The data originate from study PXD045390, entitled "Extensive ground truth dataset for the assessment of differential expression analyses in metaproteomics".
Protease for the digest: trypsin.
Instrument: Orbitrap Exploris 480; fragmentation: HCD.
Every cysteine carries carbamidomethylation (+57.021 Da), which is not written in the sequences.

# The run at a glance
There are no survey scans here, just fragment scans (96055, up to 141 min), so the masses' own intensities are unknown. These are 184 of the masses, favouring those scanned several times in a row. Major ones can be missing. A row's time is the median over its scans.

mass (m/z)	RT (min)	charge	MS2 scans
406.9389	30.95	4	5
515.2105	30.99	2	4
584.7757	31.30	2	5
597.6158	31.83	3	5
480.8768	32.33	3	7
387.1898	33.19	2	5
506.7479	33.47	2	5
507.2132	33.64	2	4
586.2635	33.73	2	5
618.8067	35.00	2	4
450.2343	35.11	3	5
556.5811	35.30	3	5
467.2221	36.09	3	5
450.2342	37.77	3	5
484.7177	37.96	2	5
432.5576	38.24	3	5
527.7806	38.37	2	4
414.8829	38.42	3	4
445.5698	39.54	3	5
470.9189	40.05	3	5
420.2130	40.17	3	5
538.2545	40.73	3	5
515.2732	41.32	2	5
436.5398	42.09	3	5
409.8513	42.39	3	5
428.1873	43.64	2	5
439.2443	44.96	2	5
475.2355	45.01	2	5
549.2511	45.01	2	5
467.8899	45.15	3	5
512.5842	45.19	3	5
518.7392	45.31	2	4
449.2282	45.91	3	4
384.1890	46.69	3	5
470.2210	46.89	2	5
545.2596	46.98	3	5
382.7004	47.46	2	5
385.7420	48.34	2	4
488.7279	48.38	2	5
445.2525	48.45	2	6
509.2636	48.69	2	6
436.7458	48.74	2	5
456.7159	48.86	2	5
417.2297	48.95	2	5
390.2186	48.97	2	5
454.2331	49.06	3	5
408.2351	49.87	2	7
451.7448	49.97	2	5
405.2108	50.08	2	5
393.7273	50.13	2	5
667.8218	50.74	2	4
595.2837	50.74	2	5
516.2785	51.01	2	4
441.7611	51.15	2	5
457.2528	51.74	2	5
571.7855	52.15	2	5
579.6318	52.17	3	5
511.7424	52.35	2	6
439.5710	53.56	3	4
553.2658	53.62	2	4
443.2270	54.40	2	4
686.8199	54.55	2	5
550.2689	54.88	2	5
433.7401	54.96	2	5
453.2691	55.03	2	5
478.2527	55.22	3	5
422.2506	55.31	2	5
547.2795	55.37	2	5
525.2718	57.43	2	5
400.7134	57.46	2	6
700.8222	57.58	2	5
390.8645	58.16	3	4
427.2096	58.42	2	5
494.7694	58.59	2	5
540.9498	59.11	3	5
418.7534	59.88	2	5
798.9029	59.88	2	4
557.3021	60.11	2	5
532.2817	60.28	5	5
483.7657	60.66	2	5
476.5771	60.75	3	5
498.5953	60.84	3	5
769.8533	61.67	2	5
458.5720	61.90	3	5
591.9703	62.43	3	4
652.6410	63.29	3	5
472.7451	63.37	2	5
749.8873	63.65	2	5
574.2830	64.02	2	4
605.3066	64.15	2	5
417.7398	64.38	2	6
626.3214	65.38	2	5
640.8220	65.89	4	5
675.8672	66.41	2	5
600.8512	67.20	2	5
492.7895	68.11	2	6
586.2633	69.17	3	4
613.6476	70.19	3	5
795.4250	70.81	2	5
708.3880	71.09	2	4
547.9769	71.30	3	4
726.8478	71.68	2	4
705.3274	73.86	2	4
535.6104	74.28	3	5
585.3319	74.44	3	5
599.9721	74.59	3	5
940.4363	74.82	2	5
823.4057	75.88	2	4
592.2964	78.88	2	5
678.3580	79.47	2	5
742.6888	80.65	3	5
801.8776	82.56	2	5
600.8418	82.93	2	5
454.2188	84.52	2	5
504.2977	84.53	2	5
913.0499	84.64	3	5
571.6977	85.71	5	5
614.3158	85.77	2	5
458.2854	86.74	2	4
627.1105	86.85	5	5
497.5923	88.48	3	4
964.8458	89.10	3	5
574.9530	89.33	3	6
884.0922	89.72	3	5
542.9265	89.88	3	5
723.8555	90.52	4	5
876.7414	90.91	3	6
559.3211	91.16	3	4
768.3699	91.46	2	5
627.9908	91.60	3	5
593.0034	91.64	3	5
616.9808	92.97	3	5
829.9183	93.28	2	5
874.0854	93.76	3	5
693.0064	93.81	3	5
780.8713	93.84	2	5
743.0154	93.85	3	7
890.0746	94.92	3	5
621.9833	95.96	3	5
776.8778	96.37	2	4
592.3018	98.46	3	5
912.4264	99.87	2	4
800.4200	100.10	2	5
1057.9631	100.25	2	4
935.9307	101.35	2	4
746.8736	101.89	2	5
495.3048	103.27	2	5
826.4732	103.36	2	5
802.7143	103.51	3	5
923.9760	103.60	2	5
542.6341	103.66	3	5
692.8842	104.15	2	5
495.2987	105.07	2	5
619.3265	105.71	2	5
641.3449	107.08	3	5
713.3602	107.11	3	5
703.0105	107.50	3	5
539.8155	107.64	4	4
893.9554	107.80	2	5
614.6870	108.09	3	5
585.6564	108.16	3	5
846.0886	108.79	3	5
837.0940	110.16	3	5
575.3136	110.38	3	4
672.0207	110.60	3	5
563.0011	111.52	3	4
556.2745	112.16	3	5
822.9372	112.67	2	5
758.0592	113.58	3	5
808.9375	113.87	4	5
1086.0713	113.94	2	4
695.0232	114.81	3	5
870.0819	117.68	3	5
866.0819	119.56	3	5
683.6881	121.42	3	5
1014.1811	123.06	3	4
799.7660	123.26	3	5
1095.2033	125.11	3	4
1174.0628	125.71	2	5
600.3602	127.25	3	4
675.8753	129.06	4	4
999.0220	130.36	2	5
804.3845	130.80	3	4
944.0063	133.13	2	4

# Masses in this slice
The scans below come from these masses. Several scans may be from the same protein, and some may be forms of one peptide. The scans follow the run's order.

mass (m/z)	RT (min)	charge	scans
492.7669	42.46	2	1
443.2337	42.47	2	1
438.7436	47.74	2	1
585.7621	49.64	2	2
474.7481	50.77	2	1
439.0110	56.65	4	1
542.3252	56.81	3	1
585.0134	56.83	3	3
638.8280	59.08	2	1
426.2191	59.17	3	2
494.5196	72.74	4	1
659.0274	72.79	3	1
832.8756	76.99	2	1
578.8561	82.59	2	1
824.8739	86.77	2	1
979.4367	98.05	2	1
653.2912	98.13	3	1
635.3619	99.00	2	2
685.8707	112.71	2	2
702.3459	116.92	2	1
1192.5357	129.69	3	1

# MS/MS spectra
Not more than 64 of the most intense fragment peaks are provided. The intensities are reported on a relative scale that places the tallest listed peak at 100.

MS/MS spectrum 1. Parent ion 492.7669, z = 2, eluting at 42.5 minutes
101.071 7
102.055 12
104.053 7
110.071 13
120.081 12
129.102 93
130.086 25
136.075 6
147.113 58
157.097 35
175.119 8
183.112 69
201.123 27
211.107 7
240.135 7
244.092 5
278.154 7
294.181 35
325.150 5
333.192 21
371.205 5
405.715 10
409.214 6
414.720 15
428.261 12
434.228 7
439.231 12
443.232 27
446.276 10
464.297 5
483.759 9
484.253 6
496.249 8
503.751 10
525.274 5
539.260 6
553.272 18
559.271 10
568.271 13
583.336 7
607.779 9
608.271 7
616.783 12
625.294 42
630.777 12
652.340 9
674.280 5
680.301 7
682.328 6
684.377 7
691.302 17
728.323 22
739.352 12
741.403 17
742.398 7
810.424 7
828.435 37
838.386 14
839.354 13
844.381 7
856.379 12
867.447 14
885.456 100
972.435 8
Match: VGSGTHLWK
Est. probability: 99%
Protein: L-arabinonate dehydratase (araD, B5ZZ34, Rhizobium leguminosarum)
Peaks accounted for:
147.11	y1
333.19	y2
446.28	y3
583.34	y4
684.38	y5
741.40	y6
371.21	y6++
828.44	y7
414.72	y7++
885.46	y8
443.23	y8++
157.10	b2
539.26	b6
652.34	b7
130.09	y1-NH3
810.42	y7-H2O
405.72	y7-H2O++
867.45	y8-H2O
434.23	y8-H2O++
129.10	a2
483.76	precursor-H2O++
484.25	precursor-NH3++
110.07	H immonium

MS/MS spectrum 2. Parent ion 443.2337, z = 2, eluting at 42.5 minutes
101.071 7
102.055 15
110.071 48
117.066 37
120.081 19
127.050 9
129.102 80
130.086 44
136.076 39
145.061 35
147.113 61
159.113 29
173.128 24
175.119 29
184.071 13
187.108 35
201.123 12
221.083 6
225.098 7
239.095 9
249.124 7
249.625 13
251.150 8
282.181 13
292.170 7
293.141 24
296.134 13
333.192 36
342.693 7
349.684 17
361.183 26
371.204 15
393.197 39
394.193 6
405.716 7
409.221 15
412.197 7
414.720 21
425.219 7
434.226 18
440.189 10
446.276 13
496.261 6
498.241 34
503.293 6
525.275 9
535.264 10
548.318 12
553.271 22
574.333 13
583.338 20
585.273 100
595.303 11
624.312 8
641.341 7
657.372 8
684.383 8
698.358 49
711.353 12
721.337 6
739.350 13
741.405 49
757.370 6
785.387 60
Compared with scan 1, this peptide measures about 99.07 Da lighter. Recurring here: that scan's y1, y2, y3, y4, y5, y6, y6++ and y7++. Shifted by that mass: scan 1's b6 to 440.19 (b5 here), b7 to 553.27 (b6 here).
Match: GSGTHLWK
Est. probability: 99%
Protein: L-arabinonate dehydratase (araD, B5ZZ34, Rhizobium leguminosarum)
Peaks accounted for:
147.11	y1
333.19	y2
446.28	y3
583.34	y4
292.17	y4++
684.38	y5
342.69	y5++
741.41	y6
371.20	y6++
414.72	y7++
145.06	b2
440.19	b5
553.27	b6
739.35	b7
129.10	y1-H2O
130.09	y1-NH3
405.72	y7-H2O++
127.05	b2-H2O
184.07	b3-H2O
535.26	b6-H2O
721.34	b7-H2O
117.07	a2
412.20	a5
525.28	a6
711.35	a7
434.23	precursor-H2O++
296.13	GTH internal
409.22	GTHL internal
110.07	H immonium

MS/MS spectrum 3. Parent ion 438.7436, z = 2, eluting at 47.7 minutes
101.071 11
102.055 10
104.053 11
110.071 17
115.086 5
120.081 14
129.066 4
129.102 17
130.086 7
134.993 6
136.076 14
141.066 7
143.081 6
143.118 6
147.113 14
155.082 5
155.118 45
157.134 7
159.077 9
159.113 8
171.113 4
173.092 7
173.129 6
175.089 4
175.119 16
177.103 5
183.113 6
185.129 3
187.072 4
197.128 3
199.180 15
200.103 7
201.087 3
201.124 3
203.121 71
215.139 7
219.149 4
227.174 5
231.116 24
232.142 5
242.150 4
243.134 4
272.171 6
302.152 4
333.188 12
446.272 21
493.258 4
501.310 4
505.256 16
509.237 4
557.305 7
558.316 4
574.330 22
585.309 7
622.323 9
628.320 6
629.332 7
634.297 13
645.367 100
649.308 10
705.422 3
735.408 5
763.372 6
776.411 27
Match: VMAQLTGR via the M+1 peak
Est. probability: 99%
Protein: L-arabinonate dehydratase (araD, B5ZZ34, Rhizobium leguminosarum)
Peaks accounted for:
175.12	y1
232.14	y2
333.19	y3
446.27	y4
574.33	y5
645.37	y6
776.41	y7
231.12	b2
302.15	b3
557.31	y5-NH3
203.12	a2
141.07	TG-H2O internal
159.08	TG internal
197.13	LT-H2O internal
200.10	AQ internal
215.14	LT internal
242.15	QL internal
101.07	Q immonium
104.05	M immonium

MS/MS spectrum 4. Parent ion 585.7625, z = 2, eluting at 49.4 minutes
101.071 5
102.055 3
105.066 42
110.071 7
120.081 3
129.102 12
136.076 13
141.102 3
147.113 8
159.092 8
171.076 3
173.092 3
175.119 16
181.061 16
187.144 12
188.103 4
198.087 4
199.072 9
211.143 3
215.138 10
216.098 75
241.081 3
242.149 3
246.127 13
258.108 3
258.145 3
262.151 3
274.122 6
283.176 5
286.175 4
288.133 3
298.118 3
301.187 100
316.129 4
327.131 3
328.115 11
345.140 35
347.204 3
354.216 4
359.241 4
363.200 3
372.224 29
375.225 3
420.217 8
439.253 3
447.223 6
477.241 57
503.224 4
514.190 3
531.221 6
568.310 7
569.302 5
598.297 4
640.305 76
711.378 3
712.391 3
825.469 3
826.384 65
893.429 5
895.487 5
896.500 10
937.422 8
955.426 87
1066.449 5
Match: SQEWYGGTSR
Est. probability: 99%
Protein: L-arabinonate dehydratase (araD, B5ZZ34, Rhizobium leguminosarum)
Peaks accounted for:
175.12	y1
262.15	y2
363.20	y3
420.22	y4
477.24	y5
640.31	y6
826.38	y7
955.43	y8
216.10	b2
345.14	b3
531.22	b4
937.42	y8-H2O
1066.45	y9-NH3
198.09	b2-H2O
199.07	b2-NH3
327.13	b3-H2O
328.12	b3-NH3
514.19	b4-NH3
188.10	a2
503.22	a4
258.11	QE internal
288.13	EW-CO internal
298.12	EW-H2O internal
316.13	EW internal
101.07	Q immonium
102.06	E immonium
136.08	Y immonium
159.09	W immonium

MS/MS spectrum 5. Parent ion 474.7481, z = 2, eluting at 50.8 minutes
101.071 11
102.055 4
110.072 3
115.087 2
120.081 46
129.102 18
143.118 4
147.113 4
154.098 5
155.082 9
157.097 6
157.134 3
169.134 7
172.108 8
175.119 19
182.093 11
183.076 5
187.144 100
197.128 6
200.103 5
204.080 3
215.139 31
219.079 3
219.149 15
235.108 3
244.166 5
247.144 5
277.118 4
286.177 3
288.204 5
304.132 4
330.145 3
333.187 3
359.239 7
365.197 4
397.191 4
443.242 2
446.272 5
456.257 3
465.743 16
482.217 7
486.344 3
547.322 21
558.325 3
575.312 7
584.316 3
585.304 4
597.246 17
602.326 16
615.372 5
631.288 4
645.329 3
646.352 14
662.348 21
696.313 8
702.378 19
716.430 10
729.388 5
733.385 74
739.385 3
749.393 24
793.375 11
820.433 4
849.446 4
Match: QAFENAIR
Est. probability: 95%
Protein: L-arabinonate dehydratase (araD, B5ZZ34, Rhizobium leguminosarum)
Peaks accounted for:
175.12	y1
288.20	y2
359.24	y3
602.33	y5
749.39	y6
820.43	y7
200.10	b2
456.26	y4-NH3
584.32	y5-H2O
585.30	y5-NH3
182.09	b2-H2O
183.08	b2-NH3
330.15	b3-NH3
101.07	a1
172.11	a2
465.74	precursor-H2O++
102.06	E immonium
120.08	F immonium
Another precursor seems to contribute: GVM[Oxidation]AELTGR (2+, m/z 475.24): b2 157.10, b3 304.13, y3 333.19, y4 446.27, y5 575.31, y6 646.35

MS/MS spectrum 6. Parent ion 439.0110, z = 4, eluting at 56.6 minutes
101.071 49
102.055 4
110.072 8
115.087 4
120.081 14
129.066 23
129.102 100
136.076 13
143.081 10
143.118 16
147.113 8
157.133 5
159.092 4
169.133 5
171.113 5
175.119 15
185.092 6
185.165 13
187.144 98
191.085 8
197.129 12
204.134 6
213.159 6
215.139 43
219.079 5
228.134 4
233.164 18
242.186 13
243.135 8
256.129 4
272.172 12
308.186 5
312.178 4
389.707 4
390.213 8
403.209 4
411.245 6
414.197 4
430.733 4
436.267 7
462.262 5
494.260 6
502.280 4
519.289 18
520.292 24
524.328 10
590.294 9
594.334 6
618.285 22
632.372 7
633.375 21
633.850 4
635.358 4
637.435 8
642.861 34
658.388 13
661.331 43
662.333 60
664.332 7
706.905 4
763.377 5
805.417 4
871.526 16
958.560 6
Match: GAVLKPSAASPHLLVHR
Est. probability: 99%
Protein: a variant or close relative of L-arabinonate dehydratase (araD, B5ZZ34, Rhizobium leguminosarum)
Peaks accounted for:
175.12	y1
312.18	y2
411.25	y3
524.33	y4
871.53	y7
436.27	y7++
958.56	y8
594.33	y11++
642.86	y12++
706.91	y13++
129.07	b2
228.13	b3
633.85	y12-H2O++
101.07	a2
256.13	PSA internal
414.20	PSAAS internal
110.07	H immonium

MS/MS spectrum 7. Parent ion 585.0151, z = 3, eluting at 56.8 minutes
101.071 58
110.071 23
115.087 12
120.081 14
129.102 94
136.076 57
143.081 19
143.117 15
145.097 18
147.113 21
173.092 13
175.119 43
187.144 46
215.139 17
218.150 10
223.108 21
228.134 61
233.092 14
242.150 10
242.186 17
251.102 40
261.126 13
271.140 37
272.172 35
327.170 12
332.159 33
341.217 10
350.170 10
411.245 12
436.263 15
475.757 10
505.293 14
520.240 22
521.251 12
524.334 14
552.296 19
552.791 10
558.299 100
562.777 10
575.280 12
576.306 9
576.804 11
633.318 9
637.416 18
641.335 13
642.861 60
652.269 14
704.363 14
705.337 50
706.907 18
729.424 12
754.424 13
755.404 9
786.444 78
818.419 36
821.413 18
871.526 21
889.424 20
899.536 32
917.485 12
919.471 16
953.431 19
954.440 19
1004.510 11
The same neutral mass as scan 6, at another charge and at about the same time. Shared peaks include scan 6's b3, y1, y3, y4, y7, y7++, y12++ and y13++.
Match: GAVLKPSAASPHLLVHR
Est. probability: 99%
Protein: a variant or close relative of L-arabinonate dehydratase (araD, B5ZZ34, Rhizobium leguminosarum)
Peaks accounted for:
175.12	y1
411.25	y3
524.33	y4
637.42	y5
871.53	y7
436.26	y7++
642.86	y12++
706.91	y13++
228.13	b3
341.22	b4
101.07	a2
110.07	H immonium
Another precursor seems to contribute: YSVLM[Oxidation]PNTAR (2+, m/z 584.30): b2 251.10, b3 350.17, y5 558.30, y6 705.34, y7 818.42, y8 917.49

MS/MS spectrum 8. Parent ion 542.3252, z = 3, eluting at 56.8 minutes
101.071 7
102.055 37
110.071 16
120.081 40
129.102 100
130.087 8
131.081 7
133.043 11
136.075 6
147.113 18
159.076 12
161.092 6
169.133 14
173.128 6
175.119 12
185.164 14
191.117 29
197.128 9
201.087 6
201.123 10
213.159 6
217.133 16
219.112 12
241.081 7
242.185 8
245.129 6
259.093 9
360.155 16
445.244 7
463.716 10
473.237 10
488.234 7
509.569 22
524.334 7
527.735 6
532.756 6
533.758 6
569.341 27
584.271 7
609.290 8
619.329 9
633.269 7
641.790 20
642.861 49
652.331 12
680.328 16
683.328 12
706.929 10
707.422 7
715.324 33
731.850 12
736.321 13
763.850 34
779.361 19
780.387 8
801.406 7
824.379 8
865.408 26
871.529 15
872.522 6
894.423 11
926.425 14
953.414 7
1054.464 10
Against scan 6, the neutral mass is about 128.06 Da lighter. Recurring here: scan 6's y1, y4, y7 and y12++.
Match: VLKPSAASPHLLVHR
Est. probability: 65%
Protein: a variant or close relative of L-arabinonate dehydratase (araD, B5ZZ34, Rhizobium leguminosarum), if the peptide is right
Peaks accounted for:
175.12	y1
524.33	y4
871.53	y7
642.86	y12++
213.16	b2
185.16	a2
110.07	H immonium

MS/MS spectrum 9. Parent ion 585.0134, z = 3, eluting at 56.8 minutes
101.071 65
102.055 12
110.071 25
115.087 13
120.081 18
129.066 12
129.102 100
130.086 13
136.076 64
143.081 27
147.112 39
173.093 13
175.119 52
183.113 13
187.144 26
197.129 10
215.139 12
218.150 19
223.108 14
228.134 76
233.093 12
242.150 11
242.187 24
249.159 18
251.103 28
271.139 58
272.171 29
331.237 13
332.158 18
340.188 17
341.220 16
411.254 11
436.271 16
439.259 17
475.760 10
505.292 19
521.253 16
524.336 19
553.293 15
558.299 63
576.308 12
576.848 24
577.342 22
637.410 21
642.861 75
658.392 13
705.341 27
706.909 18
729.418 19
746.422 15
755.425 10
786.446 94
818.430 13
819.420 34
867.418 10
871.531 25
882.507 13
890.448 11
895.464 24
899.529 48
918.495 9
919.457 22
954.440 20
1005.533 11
The same neutral mass as scan 6, at another charge and at about the same time. Shared peaks include scan 6's b3, y1, y3, y4, y7, y7++, y12++ and y13++.
Match: GAVLKPSAASPHLLVHR
Est. probability: 99%
Protein: a variant or close relative of L-arabinonate dehydratase (araD, B5ZZ34, Rhizobium leguminosarum)
Peaks accounted for:
175.12	y1
411.25	y3
524.34	y4
637.41	y5
871.53	y7
436.27	y7++
642.86	y12++
706.91	y13++
129.07	b2
228.13	b3
341.22	b4
882.51	b10
101.07	a2
110.07	H immonium

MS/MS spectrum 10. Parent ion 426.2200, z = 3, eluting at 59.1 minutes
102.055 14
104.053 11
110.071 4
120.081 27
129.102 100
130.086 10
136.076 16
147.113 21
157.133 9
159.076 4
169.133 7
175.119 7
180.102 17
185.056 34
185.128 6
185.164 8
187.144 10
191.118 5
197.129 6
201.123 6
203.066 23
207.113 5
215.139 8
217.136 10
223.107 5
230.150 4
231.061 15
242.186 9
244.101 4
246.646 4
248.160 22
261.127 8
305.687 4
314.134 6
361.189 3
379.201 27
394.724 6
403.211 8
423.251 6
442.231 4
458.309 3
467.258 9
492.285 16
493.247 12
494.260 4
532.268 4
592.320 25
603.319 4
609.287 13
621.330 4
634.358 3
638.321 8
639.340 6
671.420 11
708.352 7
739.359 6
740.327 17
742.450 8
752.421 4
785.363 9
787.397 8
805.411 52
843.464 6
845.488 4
Match: DDLKPSEIMTK
Est. probability: 99%
Protein: L-arabinonate dehydratase (araD, B5ZZ34, Rhizobium leguminosarum)
Peaks accounted for:
147.11	y1
248.16	y2
379.20	y3
492.29	y4
246.65	y4++
621.33	y5
708.35	y6
805.41	y7
403.21	y7++
467.26	y8++
231.06	b2
785.36	b7
129.10	y1-H2O
130.09	y1-NH3
230.15	y2-H2O
361.19	y3-H2O
603.32	y5-H2O
787.40	y7-H2O
203.07	a2
314.13	PSE internal
442.23	KPSE internal
102.06	E immonium
104.05	M immonium

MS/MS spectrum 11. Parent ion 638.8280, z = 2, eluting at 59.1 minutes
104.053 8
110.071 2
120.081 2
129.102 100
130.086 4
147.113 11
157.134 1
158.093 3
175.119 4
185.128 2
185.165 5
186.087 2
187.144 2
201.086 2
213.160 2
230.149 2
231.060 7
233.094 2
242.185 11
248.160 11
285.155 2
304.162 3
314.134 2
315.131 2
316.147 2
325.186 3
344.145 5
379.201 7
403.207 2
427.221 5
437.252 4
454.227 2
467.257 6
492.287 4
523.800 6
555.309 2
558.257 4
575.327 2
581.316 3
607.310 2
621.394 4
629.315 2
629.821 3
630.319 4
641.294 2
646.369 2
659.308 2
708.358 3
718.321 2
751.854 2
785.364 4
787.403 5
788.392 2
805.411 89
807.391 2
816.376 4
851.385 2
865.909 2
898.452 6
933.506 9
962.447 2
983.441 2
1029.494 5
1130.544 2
The same neutral mass as scan 10, at another charge and at about the same time. Shared peaks include scan 10's y1, y2, y3, y4, y6, y7, y7++ and y8++.
Match: DDLKPSEIMTK
Est. probability: 99%
Protein: L-arabinonate dehydratase (araD, B5ZZ34, Rhizobium leguminosarum)
Peaks accounted for:
147.11	y1
248.16	y2
379.20	y3
492.29	y4
708.36	y6
805.41	y7
403.21	y7++
933.51	y8
467.26	y8++
523.80	y9++
581.32	y10++
231.06	b2
344.15	b3
785.36	b7
898.45	b8
1029.49	b9
1130.54	b10
129.10	y1-H2O
130.09	y1-NH3
230.15	y2-H2O
787.40	y7-H2O
788.39	y7-NH3
454.23	b4-H2O
316.15	a3
629.82	precursor-H2O++
630.32	precursor-NH3++
233.09	MT internal
242.19	LK internal
314.13	PSE internal
427.22	PSEI internal
558.26	PSEIM internal
659.31	PSEIMT internal
104.05	M immonium

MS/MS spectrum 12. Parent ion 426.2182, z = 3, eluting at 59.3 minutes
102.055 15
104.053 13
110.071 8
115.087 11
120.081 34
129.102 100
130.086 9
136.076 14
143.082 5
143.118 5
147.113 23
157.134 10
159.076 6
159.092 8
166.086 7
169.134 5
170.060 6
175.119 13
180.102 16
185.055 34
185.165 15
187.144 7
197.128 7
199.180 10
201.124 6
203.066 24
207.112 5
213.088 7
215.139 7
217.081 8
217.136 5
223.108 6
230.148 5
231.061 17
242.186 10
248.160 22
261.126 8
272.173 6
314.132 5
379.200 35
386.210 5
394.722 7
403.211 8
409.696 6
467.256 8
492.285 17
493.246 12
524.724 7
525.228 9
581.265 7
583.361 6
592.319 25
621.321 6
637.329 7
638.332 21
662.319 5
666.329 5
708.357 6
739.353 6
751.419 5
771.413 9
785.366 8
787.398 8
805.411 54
Same precursor as scan 10 and at about the same time. Recurring here: that scan's y2, y3, y4, y5, y6, y7, y7++ and y8++.
Match: DDLKPSEIMTK
Est. probability: 99%
Protein: L-arabinonate dehydratase (araD, B5ZZ34, Rhizobium leguminosarum)
Peaks accounted for:
147.11	y1
248.16	y2
379.20	y3
492.29	y4
621.32	y5
708.36	y6
805.41	y7
403.21	y7++
467.26	y8++
231.06	b2
785.37	b7
129.10	y1-H2O
130.09	y1-NH3
230.15	y2-H2O
787.40	y7-H2O
203.07	a2
314.13	PSE internal
102.06	E immonium
104.05	M immonium

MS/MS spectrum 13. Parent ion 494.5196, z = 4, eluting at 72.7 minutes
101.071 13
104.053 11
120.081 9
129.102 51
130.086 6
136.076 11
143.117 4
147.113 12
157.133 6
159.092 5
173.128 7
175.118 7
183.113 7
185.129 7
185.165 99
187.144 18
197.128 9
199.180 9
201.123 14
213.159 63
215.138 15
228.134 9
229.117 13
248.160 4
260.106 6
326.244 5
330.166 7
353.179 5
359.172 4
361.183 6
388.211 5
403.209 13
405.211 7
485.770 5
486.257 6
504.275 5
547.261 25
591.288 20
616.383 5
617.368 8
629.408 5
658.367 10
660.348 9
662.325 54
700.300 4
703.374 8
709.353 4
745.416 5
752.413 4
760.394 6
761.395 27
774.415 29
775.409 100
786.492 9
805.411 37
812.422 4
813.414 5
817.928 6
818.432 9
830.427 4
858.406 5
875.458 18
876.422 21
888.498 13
Compared with scan 11, the neutral mass is about 698.41 Da heavier. Recurring here: scan 11's y1, y2, y7 and y7++.
Match: IVQMVKDDLKPSEIMTK
Est. probability: 90%
Protein: L-arabinonate dehydratase (araD, B5ZZ34, Rhizobium leguminosarum)
Peaks accounted for:
147.11	y1
248.16	y2
805.41	y7
403.21	y7++
752.41	y13++
817.93	y14++
213.16	b2
129.10	y1-H2O
130.09	y1-NH3
185.17	a2
359.17	VQM internal
101.07	Q immonium
104.05	M immonium
818.43	y14++ 13C
Another precursor seems to contribute: IDTLWEGR (2+, m/z 495.26): y1 175.12, b2 229.12, b3 330.17, y3 361.18, y4 547.26, y5 660.35, y6 761.40, y7 876.42

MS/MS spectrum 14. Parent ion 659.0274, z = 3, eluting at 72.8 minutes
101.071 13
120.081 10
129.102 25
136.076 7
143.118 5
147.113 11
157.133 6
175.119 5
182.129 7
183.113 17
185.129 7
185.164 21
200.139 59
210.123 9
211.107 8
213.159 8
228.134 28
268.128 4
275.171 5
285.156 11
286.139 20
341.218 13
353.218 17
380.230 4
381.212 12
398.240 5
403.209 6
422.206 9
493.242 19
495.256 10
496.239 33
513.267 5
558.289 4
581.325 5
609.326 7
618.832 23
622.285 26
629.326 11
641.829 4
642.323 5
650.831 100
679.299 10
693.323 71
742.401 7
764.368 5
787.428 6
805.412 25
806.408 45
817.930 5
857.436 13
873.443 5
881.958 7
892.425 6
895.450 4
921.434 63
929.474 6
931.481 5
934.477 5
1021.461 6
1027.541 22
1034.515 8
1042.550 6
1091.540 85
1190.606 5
The same neutral mass as scan 13, at another charge and at about the same time. Shared peaks include that scan's b2, y1, y7, y7++ and y14++.
Match: IVQMVKDDLKPSEIMTK
Est. probability: 90%
Protein: L-arabinonate dehydratase (araD, B5ZZ34, Rhizobium leguminosarum)
Peaks accounted for:
147.11	y1
805.41	y7
403.21	y7++
817.93	y14++
881.96	y15++
213.16	b2
341.22	b3
929.47	b8
1042.55	b9
742.40	b13++
129.10	y1-H2O
873.44	y15-NH3++
513.27	b9-NH3++
185.16	a2
101.07	Q immonium
Another precursor seems to contribute: QVGLDIAEAM[Oxidation]QK (2+, m/z 659.84): b2 228.13, y2 275.17, b3 285.16, b4 398.24, y3 422.21, y4 493.24, y5 622.29, y6 693.32, y7 806.41, y8 921.43, y9 1034.52, y10 1091.54, y11 1190.61

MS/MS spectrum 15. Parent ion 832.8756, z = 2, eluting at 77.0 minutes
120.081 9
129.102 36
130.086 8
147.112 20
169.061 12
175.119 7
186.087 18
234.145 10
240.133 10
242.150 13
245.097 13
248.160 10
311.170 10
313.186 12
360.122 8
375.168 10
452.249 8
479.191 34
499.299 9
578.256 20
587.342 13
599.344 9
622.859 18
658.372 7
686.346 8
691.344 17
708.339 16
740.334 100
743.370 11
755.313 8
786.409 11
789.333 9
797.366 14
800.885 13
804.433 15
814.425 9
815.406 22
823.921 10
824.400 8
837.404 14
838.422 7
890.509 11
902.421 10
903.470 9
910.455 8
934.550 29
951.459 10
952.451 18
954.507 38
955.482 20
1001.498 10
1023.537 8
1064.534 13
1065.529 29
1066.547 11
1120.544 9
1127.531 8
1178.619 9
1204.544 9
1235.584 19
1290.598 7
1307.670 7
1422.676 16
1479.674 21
Match: GQPM[Oxidation]DGCVLLVGCDK
Est. probability: 99%
Protein: L-arabinonate dehydratase (araD, B5ZZ34, Rhizobium leguminosarum)
Peaks accounted for:
147.11	y1
479.19	y4
578.26	y5
691.34	y6
804.43	y7
452.25	y8++
1120.54	y10
1235.58	y11
1479.67	y13
740.33	y13++
186.09	b2
129.10	y1-H2O
130.09	y1-NH3
786.41	y7-H2O
708.34	y13-CH4SO++
169.06	b2-NH3
360.12	PM[Oxidation]D internal

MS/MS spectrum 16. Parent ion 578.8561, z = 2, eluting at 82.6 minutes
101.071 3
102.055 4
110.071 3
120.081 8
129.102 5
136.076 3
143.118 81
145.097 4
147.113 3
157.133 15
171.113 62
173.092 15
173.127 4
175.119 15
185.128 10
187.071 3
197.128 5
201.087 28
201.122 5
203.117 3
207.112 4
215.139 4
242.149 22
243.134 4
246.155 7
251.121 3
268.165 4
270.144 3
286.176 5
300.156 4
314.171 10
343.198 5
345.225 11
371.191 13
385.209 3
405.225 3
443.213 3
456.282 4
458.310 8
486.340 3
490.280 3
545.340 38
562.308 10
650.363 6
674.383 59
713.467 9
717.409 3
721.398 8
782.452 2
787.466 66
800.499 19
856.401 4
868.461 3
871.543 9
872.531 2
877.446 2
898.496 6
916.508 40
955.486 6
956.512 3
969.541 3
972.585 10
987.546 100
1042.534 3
Match: ALTASGGIVVLR
Est. probability: 90%
Protein: a variant or close relative of L-arabinonate dehydratase (araD, B5ZZ34, Rhizobium leguminosarum)
Peaks accounted for:
175.12	y1
486.34	y4
713.47	y7
800.50	y8
871.54	y9
972.59	y10
185.13	b2
286.18	b3
268.17	b3-H2O
157.13	a2
Another precursor seems to contribute: AVAELESIVAR (2+, m/z 579.33): b2 171.11, b3 242.15, y2 246.16, y3 345.23, b4 371.19, y4 458.31, y5 545.34, y6 674.38, y7 787.47, y8 916.51, y9 987.55

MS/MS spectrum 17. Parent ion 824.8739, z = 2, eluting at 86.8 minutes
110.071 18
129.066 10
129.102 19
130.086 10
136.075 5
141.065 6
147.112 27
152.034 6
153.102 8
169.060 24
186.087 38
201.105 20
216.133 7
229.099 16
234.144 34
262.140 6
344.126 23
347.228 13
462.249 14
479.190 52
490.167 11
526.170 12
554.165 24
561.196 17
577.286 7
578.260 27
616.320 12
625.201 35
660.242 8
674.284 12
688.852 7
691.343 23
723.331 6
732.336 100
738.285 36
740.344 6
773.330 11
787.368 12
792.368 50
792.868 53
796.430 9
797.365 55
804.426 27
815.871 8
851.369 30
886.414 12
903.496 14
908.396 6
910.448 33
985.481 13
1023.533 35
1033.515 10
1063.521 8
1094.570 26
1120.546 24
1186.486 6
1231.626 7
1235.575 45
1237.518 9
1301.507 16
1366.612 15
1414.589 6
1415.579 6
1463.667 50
Compared with scan 15, this peptide measures about 16.00 Da lighter. The peaks in common include that scan's b2, y1, y4, y5, y6, y7, y10 and y11. Moved by the same mass, divided by the ion's charge: that scan's y13 to 1463.67, y13++ to 732.34.
Match: GQPMDGCVLLVGCDK
Est. probability: 99%
Protein: L-arabinonate dehydratase (araD, B5ZZ34, Rhizobium leguminosarum)
Peaks accounted for:
147.11	y1
262.14	y2
479.19	y4
578.26	y5
691.34	y6
804.43	y7
903.50	y8
1063.52	y9
1120.55	y10
1235.58	y11
1366.61	y12
1463.67	y13
732.34	y13++
186.09	b2
129.10	y1-H2O
130.09	y1-NH3
723.33	y13-H2O++
169.06	b2-NH3
815.87	precursor-H2O++
344.13	PMD internal
660.24	PMDGCV internal

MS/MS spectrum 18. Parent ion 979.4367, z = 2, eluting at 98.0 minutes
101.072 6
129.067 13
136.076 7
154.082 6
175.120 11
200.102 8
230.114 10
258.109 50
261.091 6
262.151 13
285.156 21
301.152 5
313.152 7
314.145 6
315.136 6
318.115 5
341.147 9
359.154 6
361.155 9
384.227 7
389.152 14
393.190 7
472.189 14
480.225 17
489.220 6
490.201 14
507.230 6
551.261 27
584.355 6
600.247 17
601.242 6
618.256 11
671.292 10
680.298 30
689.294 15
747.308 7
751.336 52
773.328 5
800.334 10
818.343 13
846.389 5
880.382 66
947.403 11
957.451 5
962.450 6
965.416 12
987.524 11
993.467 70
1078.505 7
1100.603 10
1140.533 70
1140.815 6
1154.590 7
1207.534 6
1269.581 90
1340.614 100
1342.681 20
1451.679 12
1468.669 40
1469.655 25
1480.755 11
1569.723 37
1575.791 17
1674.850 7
Match: AGEMTQAEFLEAEASMSR
Est. probability: 99%
Protein: L-arabinonate dehydratase (araD, B5ZZ34, Rhizobium leguminosarum)
Peaks accounted for:
175.12	y1
262.15	y2
393.19	y3
480.23	y4
551.26	y5
680.30	y6
751.34	y7
880.38	y8
993.47	y9
1140.53	y10
1269.58	y11
1340.61	y12
1468.67	y13
1569.72	y14
129.07	b2
258.11	b3
389.15	b4
490.20	b5
618.26	b6
689.29	b7
818.34	b8
965.42	b9
1078.51	b10
1207.53	b11
472.19	b5-H2O
600.25	b6-H2O
671.29	b7-H2O
800.33	b8-H2O
947.40	b9-H2O
101.07	a2
230.11	a3
361.16	a4
200.10	QA internal
261.09	EM internal
301.15	TQA internal
359.15	AEAS internal

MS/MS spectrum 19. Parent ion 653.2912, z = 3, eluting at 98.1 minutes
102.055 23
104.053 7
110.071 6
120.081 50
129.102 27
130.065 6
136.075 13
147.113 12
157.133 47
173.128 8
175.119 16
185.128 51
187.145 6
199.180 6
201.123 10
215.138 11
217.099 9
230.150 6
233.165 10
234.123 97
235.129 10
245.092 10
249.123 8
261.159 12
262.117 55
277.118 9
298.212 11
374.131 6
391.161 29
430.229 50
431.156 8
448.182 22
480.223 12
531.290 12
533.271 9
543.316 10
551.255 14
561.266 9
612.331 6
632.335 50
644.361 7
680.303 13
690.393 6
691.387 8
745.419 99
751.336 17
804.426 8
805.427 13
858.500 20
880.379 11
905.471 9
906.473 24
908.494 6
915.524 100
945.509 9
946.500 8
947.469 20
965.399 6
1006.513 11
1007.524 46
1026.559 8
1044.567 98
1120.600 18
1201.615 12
The same neutral mass as scan 18, in a different charge state and at about the same time. Recurring here: that scan's b9, y1, y4, y5, y6, y7 and y8.
Match: AGEMTQAEFLEAEASMSR
Est. probability: 90%
Protein: L-arabinonate dehydratase (araD, B5ZZ34, Rhizobium leguminosarum)
Peaks accounted for:
175.12	y1
480.22	y4
551.26	y5
680.30	y6
751.34	y7
880.38	y8
965.40	b9
102.06	E immonium
104.05	M immonium
120.08	F immonium
Another precursor seems to contribute: NFEGIITNLER (2+, m/z 653.34): b2 262.12, b3 391.16, b4 448.18, y4 531.29, b5 561.27, y5 632.34, y6 745.42, y7 858.50, y8 915.52, y9 1044.57

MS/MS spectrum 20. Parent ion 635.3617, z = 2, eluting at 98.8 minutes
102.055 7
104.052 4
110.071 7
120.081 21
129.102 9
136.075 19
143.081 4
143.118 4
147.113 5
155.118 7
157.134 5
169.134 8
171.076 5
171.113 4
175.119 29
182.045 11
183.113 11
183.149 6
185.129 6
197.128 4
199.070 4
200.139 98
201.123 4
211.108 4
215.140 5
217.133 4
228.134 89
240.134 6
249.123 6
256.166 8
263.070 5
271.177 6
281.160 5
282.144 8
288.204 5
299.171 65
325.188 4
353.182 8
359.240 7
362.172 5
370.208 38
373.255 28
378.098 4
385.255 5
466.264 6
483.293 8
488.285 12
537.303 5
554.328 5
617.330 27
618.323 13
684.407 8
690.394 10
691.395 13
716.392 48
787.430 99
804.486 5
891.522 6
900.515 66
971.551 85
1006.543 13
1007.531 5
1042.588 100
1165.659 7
Match: NLAALAVEEAIR
Est. probability: 99%
Protein: L-arabinonate dehydratase (araD, B5ZZ34, Rhizobium leguminosarum)
Peaks accounted for:
175.12	y1
288.20	y2
359.24	y3
488.29	y4
617.33	y5
716.39	y6
787.43	y7
900.52	y8
971.55	y9
1042.59	y10
228.13	b2
299.17	b3
370.21	b4
483.29	b5
554.33	b6
211.11	b2-NH3
281.16	b3-H2O
282.14	b3-NH3
353.18	b4-NH3
466.26	b5-NH3
537.30	b6-NH3
200.14	a2
271.18	a3
143.08	AA internal
143.12	AV-CO internal
157.13	LA-CO internal
171.11	AV internal
185.13	LA internal
256.17	LAA internal
102.06	E immonium

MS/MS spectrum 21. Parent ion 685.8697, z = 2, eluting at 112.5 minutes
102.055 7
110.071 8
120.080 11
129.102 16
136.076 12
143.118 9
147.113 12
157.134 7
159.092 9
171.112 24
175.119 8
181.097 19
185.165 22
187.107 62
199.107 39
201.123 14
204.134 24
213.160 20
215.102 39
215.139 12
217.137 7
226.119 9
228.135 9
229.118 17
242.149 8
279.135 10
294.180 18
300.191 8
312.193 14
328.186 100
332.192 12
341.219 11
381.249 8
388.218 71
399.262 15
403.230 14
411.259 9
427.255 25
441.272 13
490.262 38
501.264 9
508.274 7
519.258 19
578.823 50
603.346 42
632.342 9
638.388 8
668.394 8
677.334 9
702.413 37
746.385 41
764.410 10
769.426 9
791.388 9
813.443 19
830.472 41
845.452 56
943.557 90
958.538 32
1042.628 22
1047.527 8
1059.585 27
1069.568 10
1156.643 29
Match: DVPTIVNLMPSGK
Est. probability: 99%
Protein: L-arabinonate dehydratase (araD, B5ZZ34, Rhizobium leguminosarum)
Peaks accounted for:
147.11	y1
204.13	y2
388.22	y4
519.26	y5
632.34	y6
746.39	y7
845.45	y8
958.54	y9
1059.59	y10
1156.64	y11
578.82	y11++
215.10	b2
129.10	y1-H2O
508.27	b5-H2O
187.11	a2
294.18	PTI-H2O internal
312.19	PTI internal
411.26	VPTI internal
638.39	PTIVNL internal

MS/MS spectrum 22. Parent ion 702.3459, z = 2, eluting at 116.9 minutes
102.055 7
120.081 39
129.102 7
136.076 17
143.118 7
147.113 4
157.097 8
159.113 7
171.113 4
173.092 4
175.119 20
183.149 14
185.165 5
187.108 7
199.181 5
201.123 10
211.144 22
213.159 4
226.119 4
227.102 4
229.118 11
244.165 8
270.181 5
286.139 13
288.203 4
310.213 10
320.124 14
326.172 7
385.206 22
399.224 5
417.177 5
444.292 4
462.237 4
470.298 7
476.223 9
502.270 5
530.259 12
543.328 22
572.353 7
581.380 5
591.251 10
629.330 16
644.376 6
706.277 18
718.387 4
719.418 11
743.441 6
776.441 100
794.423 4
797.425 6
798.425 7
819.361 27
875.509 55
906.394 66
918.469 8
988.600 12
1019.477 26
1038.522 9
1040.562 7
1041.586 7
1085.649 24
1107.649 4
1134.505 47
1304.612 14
Match: VGIDLSLDDWDR
Est. probability: 99%
Protein: L-arabinonate dehydratase (araD, B5ZZ34, Rhizobium leguminosarum)
Peaks accounted for:
175.12	y1
476.22	y3
591.25	y4
706.28	y5
819.36	y6
906.39	y7
1019.48	y8
1134.51	y9
1304.61	y11
157.10	b2
270.18	b3
385.21	b4
129.10	a2
286.14	GID internal
399.22	GIDL internal
Another precursor seems to contribute: FGDPLVGFQGVLR (2+, m/z 702.88): y2 288.20, b3 320.12, b4 417.18, y4 444.29, b5 530.26, y5 572.35, b6 629.33, y6 719.42, y7 776.44, y8 875.51, y10 1085.65

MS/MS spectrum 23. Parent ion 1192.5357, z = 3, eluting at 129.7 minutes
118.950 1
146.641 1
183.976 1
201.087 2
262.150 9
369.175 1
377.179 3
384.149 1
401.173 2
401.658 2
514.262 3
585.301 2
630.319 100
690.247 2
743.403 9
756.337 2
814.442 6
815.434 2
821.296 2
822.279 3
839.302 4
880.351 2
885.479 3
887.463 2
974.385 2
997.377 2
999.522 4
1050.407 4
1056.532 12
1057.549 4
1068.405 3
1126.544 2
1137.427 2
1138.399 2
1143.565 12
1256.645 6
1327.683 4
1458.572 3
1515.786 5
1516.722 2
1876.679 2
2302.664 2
Match: SSGTCNTMGTASTMASMAEALGMALSGNAAIPGVDSR
Est. probability: 90%
Protein: L-arabinonate dehydratase (araD, B5ZZ34, Rhizobium leguminosarum)
Peaks accounted for:
262.15	y2
377.18	y3
630.32	y6
743.40	y7
814.44	y8
885.48	y9
999.52	y10
1056.53	y11
1143.57	y12
1256.65	y13
1327.68	y14
1515.79	y16
839.30	b8
997.38	b10
1068.41	b11
1458.57	b15
1126.54	y12-NH3
690.25	b7-H2O
821.30	b8-H2O
822.28	b8-NH3
1050.41	b11-H2O
1137.43	b12-H2O
1138.40	b12-NH3
201.09	AE internal
369.18	PGVD internal

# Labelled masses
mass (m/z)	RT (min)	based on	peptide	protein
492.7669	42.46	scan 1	VGSGTHLWK	araD
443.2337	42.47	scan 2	GSGTHLWK	araD
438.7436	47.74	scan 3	VMAQLTGR via the M+1 peak	araD
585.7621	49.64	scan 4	SQEWYGGTSR	araD
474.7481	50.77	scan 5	QAFENAIR	araD
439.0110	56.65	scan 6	GAVLKPSAASPHLLVHR	a variant or close relative of araD
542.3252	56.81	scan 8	VLKPSAASPHLLVHR (uncertain)	a variant or close relative of araD, if the peptide is right
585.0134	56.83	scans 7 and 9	GAVLKPSAASPHLLVHR	a variant or close relative of araD
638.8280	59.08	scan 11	DDLKPSEIMTK	araD
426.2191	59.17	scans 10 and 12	DDLKPSEIMTK	araD
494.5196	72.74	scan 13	IVQMVKDDLKPSEIMTK	araD
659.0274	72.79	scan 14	IVQMVKDDLKPSEIMTK	araD
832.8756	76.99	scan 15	GQPM[Oxidation]DGCVLLVGCDK	araD
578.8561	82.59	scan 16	ALTASGGIVVLR	a variant or close relative of araD
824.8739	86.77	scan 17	GQPMDGCVLLVGCDK	araD
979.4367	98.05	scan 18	AGEMTQAEFLEAEASMSR	araD
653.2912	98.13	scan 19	AGEMTQAEFLEAEASMSR	araD
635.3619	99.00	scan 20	NLAALAVEEAIR	araD
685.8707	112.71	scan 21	DVPTIVNLMPSGK	araD
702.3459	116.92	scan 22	VGIDLSLDDWDR	araD
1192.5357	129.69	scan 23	SSGTCNTMGTASTMASMAEALGMALSGNAAIPGVDSR	araD

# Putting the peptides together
- Scans 1, 2, 3, 4, 5, 6, 7, 9, 10, 11, 12, 13, 14, 15, 16, 17, 18, 19, 20, 21, 22 and 23: 15 peptides of L-arabinonate dehydratase (araD, B5ZZ34, Rhizobium leguminosarum) or of its close relatives. Scan 8 may belong here too.